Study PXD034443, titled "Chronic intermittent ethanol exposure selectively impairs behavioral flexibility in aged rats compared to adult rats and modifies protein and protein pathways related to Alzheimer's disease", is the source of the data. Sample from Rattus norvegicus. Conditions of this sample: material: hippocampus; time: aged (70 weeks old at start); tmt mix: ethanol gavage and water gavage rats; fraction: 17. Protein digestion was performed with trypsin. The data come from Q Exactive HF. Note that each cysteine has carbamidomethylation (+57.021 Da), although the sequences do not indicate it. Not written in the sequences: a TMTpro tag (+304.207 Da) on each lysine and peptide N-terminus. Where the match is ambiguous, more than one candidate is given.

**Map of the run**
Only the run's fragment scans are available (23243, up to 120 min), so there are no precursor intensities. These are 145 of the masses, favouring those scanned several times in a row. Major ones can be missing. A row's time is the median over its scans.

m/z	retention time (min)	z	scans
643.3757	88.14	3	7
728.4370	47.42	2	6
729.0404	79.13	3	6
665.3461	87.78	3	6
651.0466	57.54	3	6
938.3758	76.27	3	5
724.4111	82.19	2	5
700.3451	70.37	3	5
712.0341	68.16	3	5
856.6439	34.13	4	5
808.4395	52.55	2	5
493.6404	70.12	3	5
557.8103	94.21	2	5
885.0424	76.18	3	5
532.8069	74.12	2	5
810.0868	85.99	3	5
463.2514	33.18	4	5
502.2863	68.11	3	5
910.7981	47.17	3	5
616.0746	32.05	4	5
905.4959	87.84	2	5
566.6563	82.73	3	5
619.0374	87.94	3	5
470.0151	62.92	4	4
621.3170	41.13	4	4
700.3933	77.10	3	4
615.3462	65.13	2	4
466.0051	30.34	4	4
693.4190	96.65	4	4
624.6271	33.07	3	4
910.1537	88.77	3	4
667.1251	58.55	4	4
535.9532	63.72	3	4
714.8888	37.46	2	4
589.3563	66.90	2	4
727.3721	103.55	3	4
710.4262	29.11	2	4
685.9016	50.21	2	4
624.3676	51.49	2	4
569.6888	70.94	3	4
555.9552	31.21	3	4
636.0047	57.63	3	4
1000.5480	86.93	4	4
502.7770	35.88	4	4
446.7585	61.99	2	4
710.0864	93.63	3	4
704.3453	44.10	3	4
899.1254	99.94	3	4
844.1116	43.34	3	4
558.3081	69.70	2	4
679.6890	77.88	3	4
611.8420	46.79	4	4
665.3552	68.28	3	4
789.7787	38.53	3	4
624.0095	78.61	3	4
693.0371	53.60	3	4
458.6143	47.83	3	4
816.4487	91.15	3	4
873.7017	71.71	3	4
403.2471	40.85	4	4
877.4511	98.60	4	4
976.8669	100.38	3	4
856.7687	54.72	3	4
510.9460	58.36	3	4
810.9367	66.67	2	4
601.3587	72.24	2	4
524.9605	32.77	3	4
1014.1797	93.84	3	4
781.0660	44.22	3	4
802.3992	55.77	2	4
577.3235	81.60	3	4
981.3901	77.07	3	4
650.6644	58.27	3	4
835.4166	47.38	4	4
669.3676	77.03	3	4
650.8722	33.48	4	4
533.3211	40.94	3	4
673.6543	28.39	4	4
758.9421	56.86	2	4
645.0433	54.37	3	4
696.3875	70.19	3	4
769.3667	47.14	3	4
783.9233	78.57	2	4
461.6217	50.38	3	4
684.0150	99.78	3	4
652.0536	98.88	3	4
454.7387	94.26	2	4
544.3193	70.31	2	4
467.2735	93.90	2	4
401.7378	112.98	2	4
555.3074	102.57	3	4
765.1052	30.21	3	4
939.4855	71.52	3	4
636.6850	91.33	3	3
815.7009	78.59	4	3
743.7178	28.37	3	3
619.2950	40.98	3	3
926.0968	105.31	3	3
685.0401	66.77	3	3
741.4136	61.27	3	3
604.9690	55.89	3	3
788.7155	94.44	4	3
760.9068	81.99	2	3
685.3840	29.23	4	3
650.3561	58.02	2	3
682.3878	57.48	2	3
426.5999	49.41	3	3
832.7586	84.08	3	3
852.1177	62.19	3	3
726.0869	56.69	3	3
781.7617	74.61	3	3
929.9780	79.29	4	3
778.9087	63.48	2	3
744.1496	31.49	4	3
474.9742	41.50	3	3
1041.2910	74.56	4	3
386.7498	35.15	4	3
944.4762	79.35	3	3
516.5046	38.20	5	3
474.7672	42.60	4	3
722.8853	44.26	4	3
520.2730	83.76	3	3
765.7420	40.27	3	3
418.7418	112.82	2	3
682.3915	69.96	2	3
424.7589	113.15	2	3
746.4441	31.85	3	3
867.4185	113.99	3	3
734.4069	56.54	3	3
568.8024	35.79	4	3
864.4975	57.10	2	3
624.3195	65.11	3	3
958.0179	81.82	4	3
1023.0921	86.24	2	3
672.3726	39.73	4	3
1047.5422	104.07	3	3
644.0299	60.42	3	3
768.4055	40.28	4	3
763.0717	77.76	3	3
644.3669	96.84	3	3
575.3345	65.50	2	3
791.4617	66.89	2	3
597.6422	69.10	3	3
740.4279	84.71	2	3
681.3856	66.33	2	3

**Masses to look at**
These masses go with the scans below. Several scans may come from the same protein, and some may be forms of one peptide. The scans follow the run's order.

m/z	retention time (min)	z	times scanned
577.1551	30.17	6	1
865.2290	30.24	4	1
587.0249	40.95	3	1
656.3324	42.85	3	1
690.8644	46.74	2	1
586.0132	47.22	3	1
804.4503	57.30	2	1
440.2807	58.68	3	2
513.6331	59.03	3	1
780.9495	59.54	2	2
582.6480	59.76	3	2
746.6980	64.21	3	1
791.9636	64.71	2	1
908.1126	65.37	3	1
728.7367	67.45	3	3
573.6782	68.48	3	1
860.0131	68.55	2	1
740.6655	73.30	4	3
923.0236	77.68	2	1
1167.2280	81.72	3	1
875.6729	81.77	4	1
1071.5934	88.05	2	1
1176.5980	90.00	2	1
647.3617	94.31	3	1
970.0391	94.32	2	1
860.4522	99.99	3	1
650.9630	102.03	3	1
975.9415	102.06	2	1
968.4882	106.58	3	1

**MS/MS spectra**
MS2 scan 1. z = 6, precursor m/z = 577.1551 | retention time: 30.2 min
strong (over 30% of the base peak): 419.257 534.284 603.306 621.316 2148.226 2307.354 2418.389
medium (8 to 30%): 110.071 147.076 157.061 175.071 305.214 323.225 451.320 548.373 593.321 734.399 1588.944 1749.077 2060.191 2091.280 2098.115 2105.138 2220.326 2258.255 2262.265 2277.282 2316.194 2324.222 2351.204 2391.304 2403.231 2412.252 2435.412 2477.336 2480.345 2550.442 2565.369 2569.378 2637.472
Match: NDSLSSDQSESVRPSPPKPHRPK, 0.95
Protein: Regulating synaptic membrane exocytosis protein 1 (Rims1, Q9JIR4)
Peak assignments: 621.316 -> b3 | 534.284 -> b2 | 603.306 -> b3-H2O | 2307.354 -> y15 | 2418.389 -> y16-NH3 | 419.257 -> b1 | 2435.412 -> y16 | 2550.442 -> y17 | 2637.472 -> y18 | 1749.077 -> y10 | 305.214 -> cleaved tag | 548.373 -> y2 | 593.321 -> a3 | 110.071 -> H immonium | 734.399 -> b4 | 2091.280 -> y13 | 157.061 -> int. SS-H2O | 147.076 -> int. SS-CO | 451.320 -> y1 | 2220.326 -> y14 | 175.071 -> int. SS

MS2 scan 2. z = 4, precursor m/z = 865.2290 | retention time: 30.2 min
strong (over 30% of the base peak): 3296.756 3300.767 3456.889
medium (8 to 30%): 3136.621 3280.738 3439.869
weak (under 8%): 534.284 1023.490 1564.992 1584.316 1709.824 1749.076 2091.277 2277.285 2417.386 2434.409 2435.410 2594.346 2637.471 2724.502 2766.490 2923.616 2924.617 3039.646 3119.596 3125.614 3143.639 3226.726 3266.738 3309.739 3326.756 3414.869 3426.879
The same neutral mass as scan 1, at another charge and at about the same time. Shared peaks include scan 1's b2, y10, y13, y16 and y18.
Match: NDSLSSDQSESVRPSPPKPHRPK, 0.85
Protein: Regulating synaptic membrane exocytosis protein 1 (Rims1, Q9JIR4)
Peak assignments: 2435.410 -> y16 | 2924.617 -> y21 | 2724.502 -> y19 | 1749.076 -> y10 | 3039.646 -> y22 | 1023.490 -> b7 | 2637.471 -> y18 | 2091.277 -> y13 | 534.284 -> b2 | 1564.992 -> y8 | 2417.386 -> y16-H2O | 1709.824 -> b13

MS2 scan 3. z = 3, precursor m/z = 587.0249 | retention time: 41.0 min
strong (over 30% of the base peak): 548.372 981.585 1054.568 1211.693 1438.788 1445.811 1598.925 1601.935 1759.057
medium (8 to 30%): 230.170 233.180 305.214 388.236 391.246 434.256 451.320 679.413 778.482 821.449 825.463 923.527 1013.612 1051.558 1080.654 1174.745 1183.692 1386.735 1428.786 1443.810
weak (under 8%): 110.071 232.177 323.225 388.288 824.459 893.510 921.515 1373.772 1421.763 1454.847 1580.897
Match: EKDVMPK, 0.99
Protein: A-kinase anchor protein 12 (Akap12, Q5QD51)
Peak assignments: 548.372 -> y2 | 981.585 -> b3 | 1759.057 -> parent | 1211.693 -> b5 | 1080.654 -> b4 | 451.320 -> y1 | 679.413 -> y3 | 305.214 -> cleaved tag | 778.482 -> y4 | 434.256 -> b1 | 1183.692 -> a5 | 893.510 -> y5

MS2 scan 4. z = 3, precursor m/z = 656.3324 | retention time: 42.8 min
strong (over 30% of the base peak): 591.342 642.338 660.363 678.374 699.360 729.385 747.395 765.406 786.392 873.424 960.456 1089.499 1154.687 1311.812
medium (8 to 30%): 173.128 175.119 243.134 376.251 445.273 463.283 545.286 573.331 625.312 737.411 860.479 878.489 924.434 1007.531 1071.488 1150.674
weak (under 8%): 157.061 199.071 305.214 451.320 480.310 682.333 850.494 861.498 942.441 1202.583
Match: ASQSSLESSSGPPCIR, 0.99
Protein: Regulating synaptic membrane exocytosis protein 1 (Rims1, Q9JIR4)
Peak assignments: 747.395 -> b5-H2O | 642.338 -> y5 | 765.406 -> b5 | 699.360 -> y6 | 960.456 -> y9 | 786.392 -> y7 | 660.363 -> b4-H2O | 873.424 -> y8 | 1089.499 -> y10 | 591.342 -> b3 | 678.374 -> b4 | 545.286 -> y4 | 573.331 -> b3-H2O | 878.489 -> b6 | 376.251 -> b1 | 860.479 -> b6-H2O | 463.283 -> b2 | 625.312 -> y5-NH3 | 175.119 -> y1 | 1007.531 -> b7 | 1071.488 -> y10-H2O | 243.134 -> int. LE | 737.411 -> a5 | 445.273 -> b2-H2O | 682.333 -> y6-NH3 | 1202.583 -> y11 | 850.494 -> a6 | 942.441 -> y9-H2O | 305.214 -> cleaved tag

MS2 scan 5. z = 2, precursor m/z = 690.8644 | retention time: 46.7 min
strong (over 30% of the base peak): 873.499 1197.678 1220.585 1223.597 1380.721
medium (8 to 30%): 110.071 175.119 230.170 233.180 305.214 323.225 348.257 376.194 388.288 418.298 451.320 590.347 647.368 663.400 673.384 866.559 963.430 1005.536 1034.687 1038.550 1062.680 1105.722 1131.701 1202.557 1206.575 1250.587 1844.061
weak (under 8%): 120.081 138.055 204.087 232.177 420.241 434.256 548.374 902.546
Match: LMNNLDSNR, 0.90
Protein: Protein S100-A4 (S100a4, P05942)
Peak assignments: 1380.721 -> parent | 376.194 -> y3 | 305.214 -> cleaved tag | 175.119 -> y1 | 1005.536 -> b6 | 418.298 -> b1 | 963.430 -> y8

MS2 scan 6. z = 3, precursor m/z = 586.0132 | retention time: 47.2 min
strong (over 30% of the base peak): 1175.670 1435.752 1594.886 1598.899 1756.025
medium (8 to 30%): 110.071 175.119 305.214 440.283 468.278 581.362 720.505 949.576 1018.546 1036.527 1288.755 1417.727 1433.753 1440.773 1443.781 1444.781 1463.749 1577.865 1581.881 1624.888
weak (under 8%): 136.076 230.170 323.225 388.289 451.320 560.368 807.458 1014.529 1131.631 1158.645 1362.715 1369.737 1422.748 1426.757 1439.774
Match: YLPENDLKR, 0.99
Protein: Serine/threonine-protein phosphatase 6 catalytic subunit (Ppp6c, Q64620)
Peak assignments: 1756.025 -> parent | 1175.670 -> y7 | 581.362 -> b2 | 468.278 -> b1 | 720.505 -> y3 | 1288.755 -> y8 | 175.119 -> y1 | 305.214 -> cleaved tag | 949.576 -> y5 | 440.283 -> a1 | 1036.527 -> b6 | 1158.645 -> y7-NH3 | 807.458 -> b4 | 136.076 -> Y immonium

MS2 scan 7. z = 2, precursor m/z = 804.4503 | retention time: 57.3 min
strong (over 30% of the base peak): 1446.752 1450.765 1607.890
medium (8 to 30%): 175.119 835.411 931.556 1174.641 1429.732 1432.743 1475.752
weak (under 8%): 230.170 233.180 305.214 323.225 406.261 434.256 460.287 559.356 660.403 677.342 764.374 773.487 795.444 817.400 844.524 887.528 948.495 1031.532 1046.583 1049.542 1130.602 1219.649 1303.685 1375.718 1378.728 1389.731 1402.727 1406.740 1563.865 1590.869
Match: EQDSALTVATLR, 0.99
Protein: ubiquitinyl hydrolase 1 (Otud6b, A0A1W2Q6D9)
Peak assignments: 1607.890 -> parent | 931.556 -> y9 | 175.119 -> y1 | 1174.641 -> y11 | 835.411 -> b5 | 1031.532 -> b7-H2O | 677.342 -> b3 | 434.256 -> b1 | 1049.542 -> b7 | 948.495 -> b6 | 1046.583 -> y10 | 1130.602 -> b8-H2O | 764.374 -> b4 | 795.444 -> parent-H2O^2 | 844.524 -> y8 | 305.214 -> cleaved tag | 817.400 -> b5-H2O | 660.403 -> y6 | 1219.649 -> b9 | 460.287 -> y4 | 773.487 -> y7 | 406.261 -> a1 | 559.356 -> y5

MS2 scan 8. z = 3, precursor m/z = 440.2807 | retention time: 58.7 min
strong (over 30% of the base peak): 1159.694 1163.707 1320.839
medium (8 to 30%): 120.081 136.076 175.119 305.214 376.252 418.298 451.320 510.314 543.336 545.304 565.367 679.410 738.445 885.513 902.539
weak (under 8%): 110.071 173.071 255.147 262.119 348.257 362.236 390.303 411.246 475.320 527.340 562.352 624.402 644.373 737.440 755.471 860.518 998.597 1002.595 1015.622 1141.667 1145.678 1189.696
Match: LFNIVRPR, 0.99
Protein: 5'-3' exoribonuclease (Xrn2, A6K799)
Peak assignments: 120.081 -> F immonium | 418.298 -> b1 | 510.314 -> y4-NH3 | 175.119 -> y1 | 305.214 -> cleaved tag | 679.410 -> b3 | 565.367 -> b2 | 411.246 -> y3-NH3 | 255.147 -> y2-NH3 | 737.440 -> y6-NH3 | 527.340 -> y4 | 390.303 -> a1

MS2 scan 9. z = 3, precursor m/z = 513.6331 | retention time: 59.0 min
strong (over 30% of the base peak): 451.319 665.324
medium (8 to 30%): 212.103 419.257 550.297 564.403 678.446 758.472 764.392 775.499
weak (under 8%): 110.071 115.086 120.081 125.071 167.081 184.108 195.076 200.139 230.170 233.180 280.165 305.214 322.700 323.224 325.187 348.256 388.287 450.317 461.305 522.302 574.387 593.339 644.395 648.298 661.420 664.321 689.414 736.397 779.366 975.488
Match: NMDVPNIK, 0.99
Protein: Eukaryotic translation initiation factor 5A-1 (Eif5a, Q3T1J1)
Peak assignments: 665.324 -> b3 | 451.319 -> y1 | 212.103 -> int. PN | 764.392 -> b4 | 678.446 -> y3 | 564.403 -> y2 | 775.499 -> y4 | 419.257 -> b1 | 550.297 -> b2 | 758.472 -> y4-NH3 | 736.397 -> a4 | 661.420 -> y3-NH3 | 184.108 -> int. PN-CO | 305.214 -> cleaved tag | 325.187 -> int. PNI | 975.488 -> b6 | 648.298 -> b3-NH3 | 522.302 -> a2

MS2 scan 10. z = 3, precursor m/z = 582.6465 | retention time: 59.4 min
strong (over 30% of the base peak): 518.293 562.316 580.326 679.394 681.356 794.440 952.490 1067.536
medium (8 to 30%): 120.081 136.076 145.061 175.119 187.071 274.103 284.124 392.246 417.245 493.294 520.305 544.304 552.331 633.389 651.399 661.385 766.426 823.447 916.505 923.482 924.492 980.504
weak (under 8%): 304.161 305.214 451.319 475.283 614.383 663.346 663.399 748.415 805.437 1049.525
Match: STSVSGEIYTLER, 0.99
Protein: Regulating synaptic membrane exocytosis protein 1 (Rims1, Q9JIR4)
Peak assignments: 681.356 -> y5 | 580.326 -> b3 | 794.440 -> y6 | 562.316 -> b3-H2O | 952.490 -> b7 | 1067.536 -> y9 | 518.293 -> y4 | 679.394 -> b4 | 980.504 -> y8 | 175.119 -> y1 | 136.076 -> Y immonium | 823.447 -> b6 | 766.426 -> b5 | 493.294 -> b2 | 274.103 -> int. SGE | 651.399 -> a4 | 661.385 -> b4-H2O | 924.492 -> a7 | 392.246 -> b1 | 417.245 -> y3 | 923.482 -> y7 | 145.061 -> int. SG | 187.071 -> int. GE | 552.331 -> a3 | 748.415 -> b5-H2O | 475.283 -> b2-H2O | 305.214 -> cleaved tag | 805.437 -> b6-H2O | 304.161 -> y2 | 663.346 -> y5-H2O | 1049.525 -> y9-H2O

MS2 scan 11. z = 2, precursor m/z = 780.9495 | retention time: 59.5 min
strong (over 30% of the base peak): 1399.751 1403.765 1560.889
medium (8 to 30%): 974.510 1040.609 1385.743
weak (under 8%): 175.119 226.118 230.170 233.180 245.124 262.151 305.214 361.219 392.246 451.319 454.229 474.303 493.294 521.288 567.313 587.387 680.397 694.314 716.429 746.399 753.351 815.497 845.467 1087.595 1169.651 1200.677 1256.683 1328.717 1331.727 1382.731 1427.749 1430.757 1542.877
Match: SEPQVEIIVSR, 0.99
Protein: Regulating synaptic membrane exocytosis protein 1 (Rims1, Q9JIR4)
Peak assignments: 1560.889 -> parent | 1040.609 -> y9 | 974.510 -> b6 | 521.288 -> b2 | 746.399 -> b4 | 845.467 -> b5 | 587.387 -> y5 | 1087.595 -> b7 | 175.119 -> y1 | 1169.651 -> y10 | 392.246 -> b1 | 1200.677 -> b8 | 493.294 -> a2 | 305.214 -> cleaved tag | 716.429 -> y6 | 454.229 -> int. EPQV | 567.313 -> int. PQVEI | 815.497 -> y7 | 262.151 -> y2 | 474.303 -> y4 | 245.124 -> y2-NH3 | 361.219 -> y3 | 680.397 -> int. PQVEII

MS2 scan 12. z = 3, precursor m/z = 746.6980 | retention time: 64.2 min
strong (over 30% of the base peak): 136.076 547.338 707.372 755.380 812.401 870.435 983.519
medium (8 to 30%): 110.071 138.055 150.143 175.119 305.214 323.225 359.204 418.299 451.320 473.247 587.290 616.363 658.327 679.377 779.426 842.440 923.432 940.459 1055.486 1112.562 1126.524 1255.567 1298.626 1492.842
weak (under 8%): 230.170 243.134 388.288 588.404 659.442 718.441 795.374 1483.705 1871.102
Match: IECYLEADQGPANNPSR, 0.99
Protein: Centrosomal protein of 41 kDa (Cep41, Q4KM37)
Peak assignments: 870.435 -> b4 | 707.372 -> b3 | 812.401 -> y8 | 136.076 -> Y immonium | 755.380 -> y7 | 547.338 -> b2 | 983.519 -> b5 | 940.459 -> y9 | 1055.486 -> y10 | 1126.524 -> y11 | 359.204 -> y3 | 923.432 -> y9-NH3 | 842.440 -> a4 | 418.299 -> b1 | 1112.562 -> b6 | 1255.567 -> y12 | 175.119 -> y1 | 473.247 -> y4 | 587.290 -> y5 | 305.214 -> cleaved tag | 658.327 -> y6 | 679.377 -> a3 | 1298.626 -> b8 | 243.134 -> int. LE | 795.374 -> y8-NH3 | 1483.705 -> b10

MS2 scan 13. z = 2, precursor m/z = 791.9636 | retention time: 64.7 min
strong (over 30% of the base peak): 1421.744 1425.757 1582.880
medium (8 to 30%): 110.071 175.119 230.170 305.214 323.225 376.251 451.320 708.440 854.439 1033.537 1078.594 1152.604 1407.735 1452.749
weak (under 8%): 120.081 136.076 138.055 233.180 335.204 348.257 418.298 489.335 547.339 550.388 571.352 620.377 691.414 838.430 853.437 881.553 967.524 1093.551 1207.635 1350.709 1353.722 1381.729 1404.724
Match: LELEEDVK, 0.90
Protein: Integral membrane protein 2C (Itm2c, Q5PQL7)
Peak assignments: 451.320 -> y1 | 1033.537 -> b6 | 305.214 -> cleaved tag | 547.339 -> b2 | 550.388 -> y2 | 418.298 -> b1

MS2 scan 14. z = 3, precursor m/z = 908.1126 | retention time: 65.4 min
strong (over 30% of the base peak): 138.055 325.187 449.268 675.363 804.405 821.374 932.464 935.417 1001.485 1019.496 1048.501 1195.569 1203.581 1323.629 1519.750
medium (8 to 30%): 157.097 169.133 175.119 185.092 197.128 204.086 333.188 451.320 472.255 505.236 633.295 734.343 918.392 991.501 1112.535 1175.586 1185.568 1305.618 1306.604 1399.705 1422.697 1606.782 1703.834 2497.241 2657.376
Match: GSPEEQSPSPVQFINSTGAGDASR, 0.99
Protein: Centrosomal protein of 41 kDa (Cep41, Q4KM37)
Peak assignments: 1019.496 -> b7 | 935.417 -> y10 | 1195.569 -> y12 | 932.464 -> b6 | 804.405 -> b5 | 1048.501 -> y11 | 675.363 -> b4 | 1323.629 -> y13 | 1203.581 -> b9 | 1519.750 -> y15 | 449.268 -> b2 | 1001.485 -> b7-H2O | 821.374 -> y9 | 325.187 -> int. PVQ | 1703.834 -> y17 | 333.188 -> y3 | 633.295 -> y7 | 734.343 -> y8 | 169.133 -> int. PV-CO | 1185.568 -> b9-H2O | 1306.604 -> y13-NH3 | 991.501 -> a7 | 1399.705 -> b11 | 185.092 -> int. SP | 918.392 -> y10-NH3 | 175.119 -> y1 | 505.236 -> y5 | 472.255 -> int. PVQF | 197.128 -> int. PV | 157.097 -> int. SP-CO | 1175.586 -> a9 | 1422.697 -> y14 | 1305.618 -> y13-H2O | 1606.782 -> y16

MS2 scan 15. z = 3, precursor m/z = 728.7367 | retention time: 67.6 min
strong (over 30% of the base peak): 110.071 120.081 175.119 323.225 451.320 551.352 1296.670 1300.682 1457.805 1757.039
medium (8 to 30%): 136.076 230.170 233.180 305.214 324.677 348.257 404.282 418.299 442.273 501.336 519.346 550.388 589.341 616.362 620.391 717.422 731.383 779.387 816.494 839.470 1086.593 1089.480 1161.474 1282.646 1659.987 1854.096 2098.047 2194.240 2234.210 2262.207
Match: HFPATIDSFQDAVK, 0.90
Protein: Brefeldin A-inhibited guanine nucleotide-exchange protein 1 (Arfgef1, D4A631)
Peak assignments: 110.071 -> H immonium | 451.320 -> y1 | 120.081 -> F immonium | 305.214 -> cleaved tag | 589.341 -> b2 | 442.273 -> b1 | 550.388 -> y2 | 1086.593 -> b7

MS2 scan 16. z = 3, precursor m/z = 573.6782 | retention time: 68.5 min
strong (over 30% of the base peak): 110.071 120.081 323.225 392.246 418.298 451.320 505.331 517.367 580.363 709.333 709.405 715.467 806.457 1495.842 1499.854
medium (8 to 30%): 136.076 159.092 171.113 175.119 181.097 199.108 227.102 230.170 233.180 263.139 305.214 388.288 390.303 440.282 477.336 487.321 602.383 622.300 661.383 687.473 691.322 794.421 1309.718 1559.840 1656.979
Match: SLPLPTPEEK, 0.99
Protein: NHS-like 1 (Nhsl1, A0A8I6ASC1)
Peak assignments: 505.331 -> b2 | 715.467 -> b4 | 451.320 -> y1 | 580.363 -> y2 | 709.405 -> y3 | 806.457 -> y4 | 392.246 -> b1 | 305.214 -> cleaved tag | 687.473 -> a4 | 199.108 -> int. PT | 602.383 -> b3 | 171.113 -> int. PT-CO | 227.102 -> int. PE | 477.336 -> a2 | 487.321 -> b2-H2O | 181.097 -> int. PT-H2O

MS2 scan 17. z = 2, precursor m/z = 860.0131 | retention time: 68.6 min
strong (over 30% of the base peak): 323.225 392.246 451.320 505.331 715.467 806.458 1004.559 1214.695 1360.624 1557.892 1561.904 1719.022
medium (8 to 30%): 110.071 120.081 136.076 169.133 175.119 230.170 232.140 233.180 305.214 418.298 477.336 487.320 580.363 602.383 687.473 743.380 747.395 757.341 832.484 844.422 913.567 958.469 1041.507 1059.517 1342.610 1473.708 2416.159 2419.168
The same neutral mass as scan 16, in a different charge state and at about the same time. Shared peaks include that scan's b1, b2, b3, b4, y1, y2 and y4.
Match: SLPLPTPEEK, 0.99
Protein: NHS-like 1 (Nhsl1, A0A8I6ASC1)
Peak assignments: 1004.559 -> y6 | 806.458 -> y4 | 1719.022 -> parent | 505.331 -> b2 | 715.467 -> b4 | 1214.695 -> y8 | 392.246 -> b1 | 451.320 -> y1 | 305.214 -> cleaved tag | 687.473 -> a4 | 913.567 -> b6 | 477.336 -> a2 | 580.363 -> y2 | 487.320 -> b2-H2O | 602.383 -> b3

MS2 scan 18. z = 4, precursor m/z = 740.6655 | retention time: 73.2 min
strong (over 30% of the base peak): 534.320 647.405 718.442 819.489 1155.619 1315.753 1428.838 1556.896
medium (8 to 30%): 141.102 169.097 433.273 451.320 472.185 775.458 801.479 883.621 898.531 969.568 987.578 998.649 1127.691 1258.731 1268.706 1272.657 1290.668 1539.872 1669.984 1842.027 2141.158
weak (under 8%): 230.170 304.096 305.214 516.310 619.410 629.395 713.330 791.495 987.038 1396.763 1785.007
Match: QTLATPAMGDIQIGMEDKK, 0.99
Protein: Regulating synaptic membrane exocytosis protein 1 (Rims1, Q9JIR4)
Peak assignments: 1315.753 -> y6 | 819.489 -> b5 | 718.442 -> b4 | 1428.838 -> y7 | 647.405 -> b3 | 1556.896 -> y8 | 534.320 -> b2 | 472.185 -> int. PAMGD | 801.479 -> b5-H2O | 1842.027 -> y11 | 1669.984 -> y9 | 987.578 -> b7 | 1539.872 -> y8-NH3 | 2141.158 -> y14 | 883.621 -> y2 | 169.097 -> int. PA | 1258.731 -> y5 | 1127.691 -> y4 | 1290.668 -> b10 | 451.320 -> y1 | 433.273 -> b1 | 998.649 -> y3 | 898.531 -> b6-H2O | 969.568 -> b7-H2O | 141.102 -> int. PA-CO | 1272.657 -> b10-H2O | 516.310 -> b2-H2O | 304.096 -> int. MGD | 1785.007 -> y10 | 629.395 -> b3-H2O | 791.495 -> a5 | 987.038 -> y12^2 | 619.410 -> a3 | 305.214 -> cleaved tag

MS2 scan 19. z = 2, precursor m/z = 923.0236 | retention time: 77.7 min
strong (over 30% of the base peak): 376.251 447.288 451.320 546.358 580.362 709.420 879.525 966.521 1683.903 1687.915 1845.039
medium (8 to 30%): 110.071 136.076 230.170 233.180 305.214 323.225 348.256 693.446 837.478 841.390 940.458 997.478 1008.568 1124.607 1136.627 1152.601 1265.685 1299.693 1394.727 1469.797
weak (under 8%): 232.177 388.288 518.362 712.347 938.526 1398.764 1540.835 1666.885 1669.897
Match: AAVYQEWLEK, 0.99
Protein: Microtubule-associated protein 9 (Map9, D3ZAG3)
Peak assignments: 1845.039 -> parent | 546.358 -> b3 | 966.521 -> b6 | 447.288 -> b2 | 451.320 -> y1 | 709.420 -> b4 | 376.251 -> b1 | 879.525 -> y4 | 580.362 -> y2 | 837.478 -> b5 | 693.446 -> y3 | 1152.601 -> b7 | 1299.693 -> y7 | 1008.568 -> y5 | 305.214 -> cleaved tag | 1265.685 -> b8 | 1394.727 -> b9 | 1136.627 -> y6 | 136.076 -> Y immonium | 1124.607 -> a7 | 348.256 -> a1 | 1469.797 -> y9 | 518.362 -> a3 | 1398.764 -> y8 | 938.526 -> a6

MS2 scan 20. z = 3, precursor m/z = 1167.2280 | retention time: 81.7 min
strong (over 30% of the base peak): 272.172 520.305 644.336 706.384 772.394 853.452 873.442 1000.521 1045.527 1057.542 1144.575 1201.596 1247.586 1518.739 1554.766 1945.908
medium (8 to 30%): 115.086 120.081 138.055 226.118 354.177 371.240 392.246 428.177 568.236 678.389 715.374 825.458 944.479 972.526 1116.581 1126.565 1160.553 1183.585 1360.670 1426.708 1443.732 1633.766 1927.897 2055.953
Match: SGAWFFGSGPQQPSQDGTLSDTATGAGSEVPR, 0.99
Protein: Regulating synaptic membrane exocytosis protein 1 (Rims1, Q9JIR4)
Peak assignments: 853.452 -> b5 | 1000.521 -> b6 | 706.384 -> b4 | 1247.586 -> y13 | 1201.596 -> b9 | 1045.527 -> y11 | 1945.908 -> y20 | 272.172 -> y2 | 1144.575 -> b8 | 1057.542 -> b7 | 772.394 -> y8 | 873.442 -> y9 | 1518.739 -> y16 | 520.305 -> b3 | 1554.766 -> b12 | 644.336 -> y6 | 1160.553 -> y12 | 1360.670 -> y14 | 944.479 -> y10 | 120.081 -> F immonium | 354.177 -> int. PQQ | 226.118 -> int. PQ | 1183.585 -> b9-H2O | 1426.708 -> b11 | 371.240 -> y3 | 1633.766 -> y17 | 825.458 -> a5 | 678.389 -> a4 | 428.177 -> int. PSQD | 1927.897 -> y20-H2O | 2055.953 -> y21-H2O | 972.526 -> a6 | 1116.581 -> a8 | 715.374 -> y7 | 1126.565 -> b8-H2O | 392.246 -> b1

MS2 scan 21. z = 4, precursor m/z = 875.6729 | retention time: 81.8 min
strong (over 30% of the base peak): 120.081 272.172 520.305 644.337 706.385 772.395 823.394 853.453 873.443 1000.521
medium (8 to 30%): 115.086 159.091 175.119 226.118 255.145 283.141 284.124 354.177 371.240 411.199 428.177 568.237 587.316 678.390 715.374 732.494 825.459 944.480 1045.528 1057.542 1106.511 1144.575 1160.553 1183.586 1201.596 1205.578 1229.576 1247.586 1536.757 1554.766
The same neutral mass as scan 20, at another charge and at about the same time. Shared peaks include scan 20's y6, y7, y8, y9, y10, y11, y12 and y13.
Match: SGAWFFGSGPQQPSQDGTLSDTATGAGSEVPR, 0.99
Protein: Regulating synaptic membrane exocytosis protein 1 (Rims1, Q9JIR4)
Peak assignments: 120.081 -> F immonium | 853.453 -> b5 | 706.385 -> b4 | 772.395 -> y8 | 873.443 -> y9 | 644.337 -> y6 | 272.172 -> y2 | 1000.521 -> b6 | 520.305 -> b3 | 715.374 -> y7 | 1201.596 -> b9 | 944.480 -> y10 | 1057.542 -> b7 | 354.177 -> int. PQQ | 226.118 -> int. PQ | 1247.586 -> y13 | 1144.575 -> b8 | 1045.528 -> y11 | 371.240 -> y3 | 1554.766 -> b12 | 587.316 -> y5 | 428.177 -> int. PSQD | 1183.586 -> b9-H2O | 678.390 -> a4 | 825.459 -> a5 | 255.145 -> y2-NH3 | 1160.553 -> y12 | 411.199 -> int. GPQQ | 1536.757 -> b12-H2O | 175.119 -> y1 | 1229.576 -> y13-H2O | 159.091 -> W immonium | 283.141 -> int. GPQ

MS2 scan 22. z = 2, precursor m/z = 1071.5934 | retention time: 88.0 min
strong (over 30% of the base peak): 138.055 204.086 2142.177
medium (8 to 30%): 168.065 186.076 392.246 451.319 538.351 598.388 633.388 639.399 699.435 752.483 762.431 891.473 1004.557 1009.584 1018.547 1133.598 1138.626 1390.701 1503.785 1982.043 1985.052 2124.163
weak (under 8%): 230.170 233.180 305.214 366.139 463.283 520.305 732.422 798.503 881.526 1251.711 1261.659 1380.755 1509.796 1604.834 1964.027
Match: SAGLEEIEQELTSK, 0.99
Protein: BCAS3 microtubule associated cell migration factor (Bcas3, A0A8I6GK77)
Peak assignments: 2142.177 -> parent | 891.473 -> b6 | 451.319 -> y1 | 639.399 -> y3 | 1004.557 -> b7 | 1390.701 -> b10 | 1133.598 -> b8 | 538.351 -> y2 | 762.431 -> b5 | 752.483 -> y4 | 1138.626 -> y7 | 1503.785 -> b11 | 392.246 -> b1 | 633.388 -> b4 | 1009.584 -> y6 | 1261.659 -> b9 | 881.526 -> y5 | 305.214 -> cleaved tag | 520.305 -> b3 | 1251.711 -> y8 | 463.283 -> b2 | 1604.834 -> b12 | 1509.796 -> y10 | 1380.755 -> y9

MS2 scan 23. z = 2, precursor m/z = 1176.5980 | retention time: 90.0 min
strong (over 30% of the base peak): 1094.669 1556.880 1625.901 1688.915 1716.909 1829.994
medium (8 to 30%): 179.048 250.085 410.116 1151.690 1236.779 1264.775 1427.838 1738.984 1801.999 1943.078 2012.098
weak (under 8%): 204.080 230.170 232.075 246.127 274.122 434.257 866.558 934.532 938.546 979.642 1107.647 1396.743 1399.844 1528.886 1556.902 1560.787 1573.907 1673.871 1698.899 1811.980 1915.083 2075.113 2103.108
Match: EKLDGLYECILCAC, 0.99
Protein: Succinate dehydrogenase [ubiquinone] iron-sulfur subunit, mitochondrial (Sdhb, P21913)
Peak assignments: 1716.909 -> b9 | 1829.994 -> b10 | 1688.915 -> a9 | 1556.880 -> b8 | 1094.669 -> b4 | 1427.838 -> b7 | 1264.775 -> b6 | 1943.078 -> b11 | 1801.999 -> a10 | 1236.779 -> a6 | 410.116 -> y3 | 179.048 -> y1 | 1151.690 -> b5 | 250.085 -> y2 | 274.122 -> int. CI | 232.075 -> y2-H2O | 866.558 -> b2 | 1399.844 -> a7 | 979.642 -> b3 | 1528.886 -> a8 | 1698.899 -> b9-H2O | 434.257 -> b1 | 2075.113 -> a12 | 2103.108 -> b12 | 1811.980 -> b10-H2O | 1915.083 -> a11 | 246.127 -> int. CI-CO

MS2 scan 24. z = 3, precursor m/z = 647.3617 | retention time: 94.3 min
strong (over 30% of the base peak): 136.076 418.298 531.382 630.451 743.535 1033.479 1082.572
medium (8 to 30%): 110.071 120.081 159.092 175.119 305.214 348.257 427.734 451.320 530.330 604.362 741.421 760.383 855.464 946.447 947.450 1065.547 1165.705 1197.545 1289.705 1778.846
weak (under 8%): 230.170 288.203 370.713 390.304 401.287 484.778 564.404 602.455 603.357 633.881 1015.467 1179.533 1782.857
Match: LLVLYSGEDDELLR via the M+1 peak, 0.99
Protein: Protein unc-45 homolog A (Unc45a, Q32PZ3)
Peak assignments: 630.451 -> b3 | 136.076 -> Y immonium | 531.382 -> b2 | 743.535 -> b4 | 1033.479 -> y9 | 418.298 -> b1 | 947.450 -> y8+i | 760.383 -> y6 | 175.119 -> y1 | 530.330 -> y4 | 946.447 -> y8 | 305.214 -> cleaved tag | 602.455 -> a3 | 401.287 -> y3 | 390.304 -> a1 | 1015.467 -> y9-H2O | 288.203 -> y2

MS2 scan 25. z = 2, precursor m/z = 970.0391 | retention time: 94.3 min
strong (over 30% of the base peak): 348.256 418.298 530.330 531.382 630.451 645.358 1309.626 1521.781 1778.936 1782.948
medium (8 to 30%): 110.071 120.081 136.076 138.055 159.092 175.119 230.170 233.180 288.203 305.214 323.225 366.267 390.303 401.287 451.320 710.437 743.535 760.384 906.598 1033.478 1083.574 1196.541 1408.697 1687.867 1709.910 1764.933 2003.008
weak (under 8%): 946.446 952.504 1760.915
Match: LLVLYSGEDDELLR, 0.99
Protein: Protein unc-45 homolog A (Unc45a, Q32PZ3)
Peak assignments: 418.298 -> b1 | 645.358 -> y5 | 1309.626 -> y11 | 1521.781 -> y13 | 531.382 -> b2 | 630.451 -> b3 | 530.330 -> y4 | 175.119 -> y1 | 1196.541 -> y10 | 1408.697 -> y12 | 743.535 -> b4 | 305.214 -> cleaved tag | 1033.478 -> y9 | 390.303 -> a1 | 906.598 -> b5 | 760.384 -> y6 | 136.076 -> Y immonium | 288.203 -> y2 | 401.287 -> y3 | 946.446 -> y8

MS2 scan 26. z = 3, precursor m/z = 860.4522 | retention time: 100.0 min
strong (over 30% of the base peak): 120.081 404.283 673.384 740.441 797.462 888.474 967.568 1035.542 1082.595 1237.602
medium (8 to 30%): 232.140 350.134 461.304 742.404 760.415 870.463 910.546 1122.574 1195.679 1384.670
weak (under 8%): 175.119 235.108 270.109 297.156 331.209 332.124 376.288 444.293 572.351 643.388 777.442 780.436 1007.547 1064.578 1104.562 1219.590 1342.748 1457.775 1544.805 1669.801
Match: VGPDSQFSDFLDGLGPAQLVGR, 0.99
Protein: Regulating synaptic membrane exocytosis protein 1 (Rims1, Q9JIR4)
Peak assignments: 797.462 -> y8 | 888.474 -> b6 | 120.081 -> F immonium | 967.568 -> y10 | 740.441 -> y7 | 1082.595 -> y11 | 673.384 -> b4 | 1237.602 -> b9 | 1035.542 -> b7 | 404.283 -> b1 | 760.415 -> b5 | 232.140 -> y2 | 1195.679 -> y12 | 870.463 -> b6-H2O | 461.304 -> b2 | 1384.670 -> b10 | 910.546 -> y9 | 1122.574 -> b8 | 742.404 -> b5-H2O | 350.134 -> int. FSD | 444.293 -> y4 | 331.209 -> y3 | 1219.590 -> b9-H2O | 1342.748 -> y13 | 572.351 -> y5 | 1544.805 -> y15 | 332.124 -> int. FSD-H2O | 297.156 -> int. PAQ | 175.119 -> y1 | 1104.562 -> b8-H2O | 780.436 -> y8-NH3 | 1007.547 -> a7 | 1457.775 -> y14 | 1064.578 -> y11-H2O | 235.108 -> int. FS | 1669.801 -> b13 | 643.388 -> y6 | 270.109 -> int. GPD | 376.288 -> a1

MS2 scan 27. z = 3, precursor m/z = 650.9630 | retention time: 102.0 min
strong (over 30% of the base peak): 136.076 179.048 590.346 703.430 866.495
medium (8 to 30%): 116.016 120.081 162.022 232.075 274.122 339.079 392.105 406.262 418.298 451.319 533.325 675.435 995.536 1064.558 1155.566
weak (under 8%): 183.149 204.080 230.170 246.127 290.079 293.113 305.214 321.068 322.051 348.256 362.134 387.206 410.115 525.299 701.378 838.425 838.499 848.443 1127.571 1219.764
Match: LDGLYECILCACC, 0.99
Protein: Succinate dehydrogenase [ubiquinone] iron-sulfur subunit, mitochondrial (Sdhb, P21913)
Peak assignments: 703.430 -> b4 | 136.076 -> Y immonium | 590.346 -> b3 | 179.048 -> y1 | 866.495 -> b5 | 995.536 -> b6 | 675.435 -> a4 | 339.079 -> y2 | 1155.566 -> b7 | 533.325 -> b2 | 274.122 -> int. CI | 392.105 -> y3-H2O | 232.075 -> int. CA | 418.298 -> b1 | 321.068 -> y2-H2O | 293.113 -> int. YE | 246.127 -> int. CI-CO | 305.214 -> cleaved tag | 838.499 -> a5 | 204.080 -> int. CA-CO | 1127.571 -> a7 | 290.079 -> int. EC | 387.206 -> int. CIL | 410.115 -> y3

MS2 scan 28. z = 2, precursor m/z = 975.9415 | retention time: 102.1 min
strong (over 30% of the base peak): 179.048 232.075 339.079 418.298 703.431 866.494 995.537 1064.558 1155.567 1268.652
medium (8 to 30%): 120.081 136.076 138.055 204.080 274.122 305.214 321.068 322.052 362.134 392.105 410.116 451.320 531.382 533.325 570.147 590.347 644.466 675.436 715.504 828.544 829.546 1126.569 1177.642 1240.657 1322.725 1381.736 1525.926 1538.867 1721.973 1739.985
The same neutral mass as scan 27, at another charge and at about the same time. Recurring here: that scan's b3, b4, b5, b6, b7, y1, y2 and y3.
Match: LDGLYECILCACC, 0.99
Protein: Succinate dehydrogenase [ubiquinone] iron-sulfur subunit, mitochondrial (Sdhb, P21913)
Peak assignments: 703.431 -> b4 | 1155.567 -> b7 | 995.537 -> b6 | 339.079 -> y2 | 866.494 -> b5 | 179.048 -> y1 | 1268.652 -> b8 | 418.298 -> b1 | 232.075 -> int. CA | 136.076 -> Y immonium | 533.325 -> b2 | 1381.736 -> b9 | 321.068 -> y2-H2O | 392.105 -> y3-H2O | 675.436 -> a4 | 590.347 -> b3 | 410.116 -> y3 | 1240.657 -> a8 | 204.080 -> int. CA-CO | 305.214 -> cleaved tag | 274.122 -> int. CI | 570.147 -> y4

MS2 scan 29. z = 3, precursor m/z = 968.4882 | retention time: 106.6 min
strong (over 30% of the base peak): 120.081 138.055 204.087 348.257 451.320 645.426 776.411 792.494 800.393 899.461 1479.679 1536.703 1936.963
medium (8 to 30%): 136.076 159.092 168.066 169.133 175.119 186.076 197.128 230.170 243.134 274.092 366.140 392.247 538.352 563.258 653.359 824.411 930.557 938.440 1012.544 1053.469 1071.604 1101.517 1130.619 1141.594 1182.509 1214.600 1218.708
Match: YNAM(ox)VLELLGPSLEDLFDLCDR, 0.99
Protein: Casein kinase I isoform gamma-2 (Csnk1g2, Q62762) (or a close relative)
Peak assignments: 800.393 -> b4 | 899.461 -> b5 | 120.081 -> F immonium | 1536.703 -> y13 | 1479.679 -> y12 | 653.359 -> b3 | 136.076 -> Y immonium | 1012.544 -> b6 | 175.119 -> y1 | 938.440 -> y7 | 1182.509 -> y9 | 1053.469 -> y8 | 1141.594 -> b7 | 563.258 -> y4 | 243.134 -> int. LE

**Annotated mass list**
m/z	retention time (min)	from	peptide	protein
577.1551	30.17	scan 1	NDSLSSDQSESVRPSPPKPHRPK	Rims1
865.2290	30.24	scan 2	NDSLSSDQSESVRPSPPKPHRPK	Rims1
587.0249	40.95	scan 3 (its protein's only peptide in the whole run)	EKDVMPK	Akap12 (rests on one peptide)
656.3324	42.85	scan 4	ASQSSLESSSGPPCIR	Rims1
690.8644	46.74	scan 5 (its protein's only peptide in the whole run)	LMNNLDSNR	S100a4 (rests on one peptide)
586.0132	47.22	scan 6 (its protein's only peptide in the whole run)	YLPENDLKR	Ppp6c (rests on one peptide)
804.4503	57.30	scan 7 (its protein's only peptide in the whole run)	EQDSALTVATLR	Otud6b (rests on one peptide)
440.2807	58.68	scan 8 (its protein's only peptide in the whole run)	LFNIVRPR	Xrn2 (rests on one peptide)
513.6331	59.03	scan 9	NMDVPNIK	Eif5a
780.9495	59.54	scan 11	SEPQVEIIVSR	Rims1
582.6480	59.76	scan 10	STSVSGEIYTLER	Rims1
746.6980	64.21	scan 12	IECYLEADQGPANNPSR	Cep41
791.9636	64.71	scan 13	LELEEDVK	Itm2c
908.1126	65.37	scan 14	GSPEEQSPSPVQFINSTGAGDASR	Cep41
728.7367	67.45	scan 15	HFPATIDSFQDAVK	Arfgef1
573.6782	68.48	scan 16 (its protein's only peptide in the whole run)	SLPLPTPEEK	Nhsl1 (rests on one peptide)
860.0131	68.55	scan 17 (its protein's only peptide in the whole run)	SLPLPTPEEK	Nhsl1 (rests on one peptide)
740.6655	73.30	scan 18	QTLATPAMGDIQIGMEDKK	Rims1
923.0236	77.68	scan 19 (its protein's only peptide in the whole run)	AAVYQEWLEK	Map9 (rests on one peptide)
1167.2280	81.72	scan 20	SGAWFFGSGPQQPSQDGTLSDTATGAGSEVPR	Rims1
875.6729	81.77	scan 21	SGAWFFGSGPQQPSQDGTLSDTATGAGSEVPR	Rims1
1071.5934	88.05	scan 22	SAGLEEIEQELTSK	Bcas3
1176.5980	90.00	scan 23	EKLDGLYECILCAC	Sdhb
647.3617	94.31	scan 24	LLVLYSGEDDELLR via the M+1 peak	Unc45a
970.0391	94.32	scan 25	LLVLYSGEDDELLR	Unc45a
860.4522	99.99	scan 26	VGPDSQFSDFLDGLGPAQLVGR	Rims1
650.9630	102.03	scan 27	LDGLYECILCACC	Sdhb
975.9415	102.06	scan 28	LDGLYECILCACC	Sdhb
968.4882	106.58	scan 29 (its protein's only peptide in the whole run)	YNAM(ox)VLELLGPSLEDLFDLCDR	Csnk1g2 (or a close relative) (rests on one peptide)

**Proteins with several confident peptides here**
- Scans 1, 2, 4, 10, 11, 18, 20, 21 and 26: 7 peptides of Regulating synaptic membrane exocytosis protein 1 (Rims1, Q9JIR4). These scans cover residues 198-229, 512-534, 695-705, 1321-1333, 1433-1473 and 1599-1614 of its 1615 residues.
- Scans 12 and 14: 2 peptides of Centrosomal protein of 41 kDa (Cep41, Q4KM37). These scans cover residues 79-102 and 276-292 of its 339 residues.
- Scans 23, 27 and 28: 2 peptides of Succinate dehydrogenase [ubiquinone] iron-sulfur subunit, mitochondrial (Sdhb, P21913). These scans cover residues 180-194 of its 282 residues.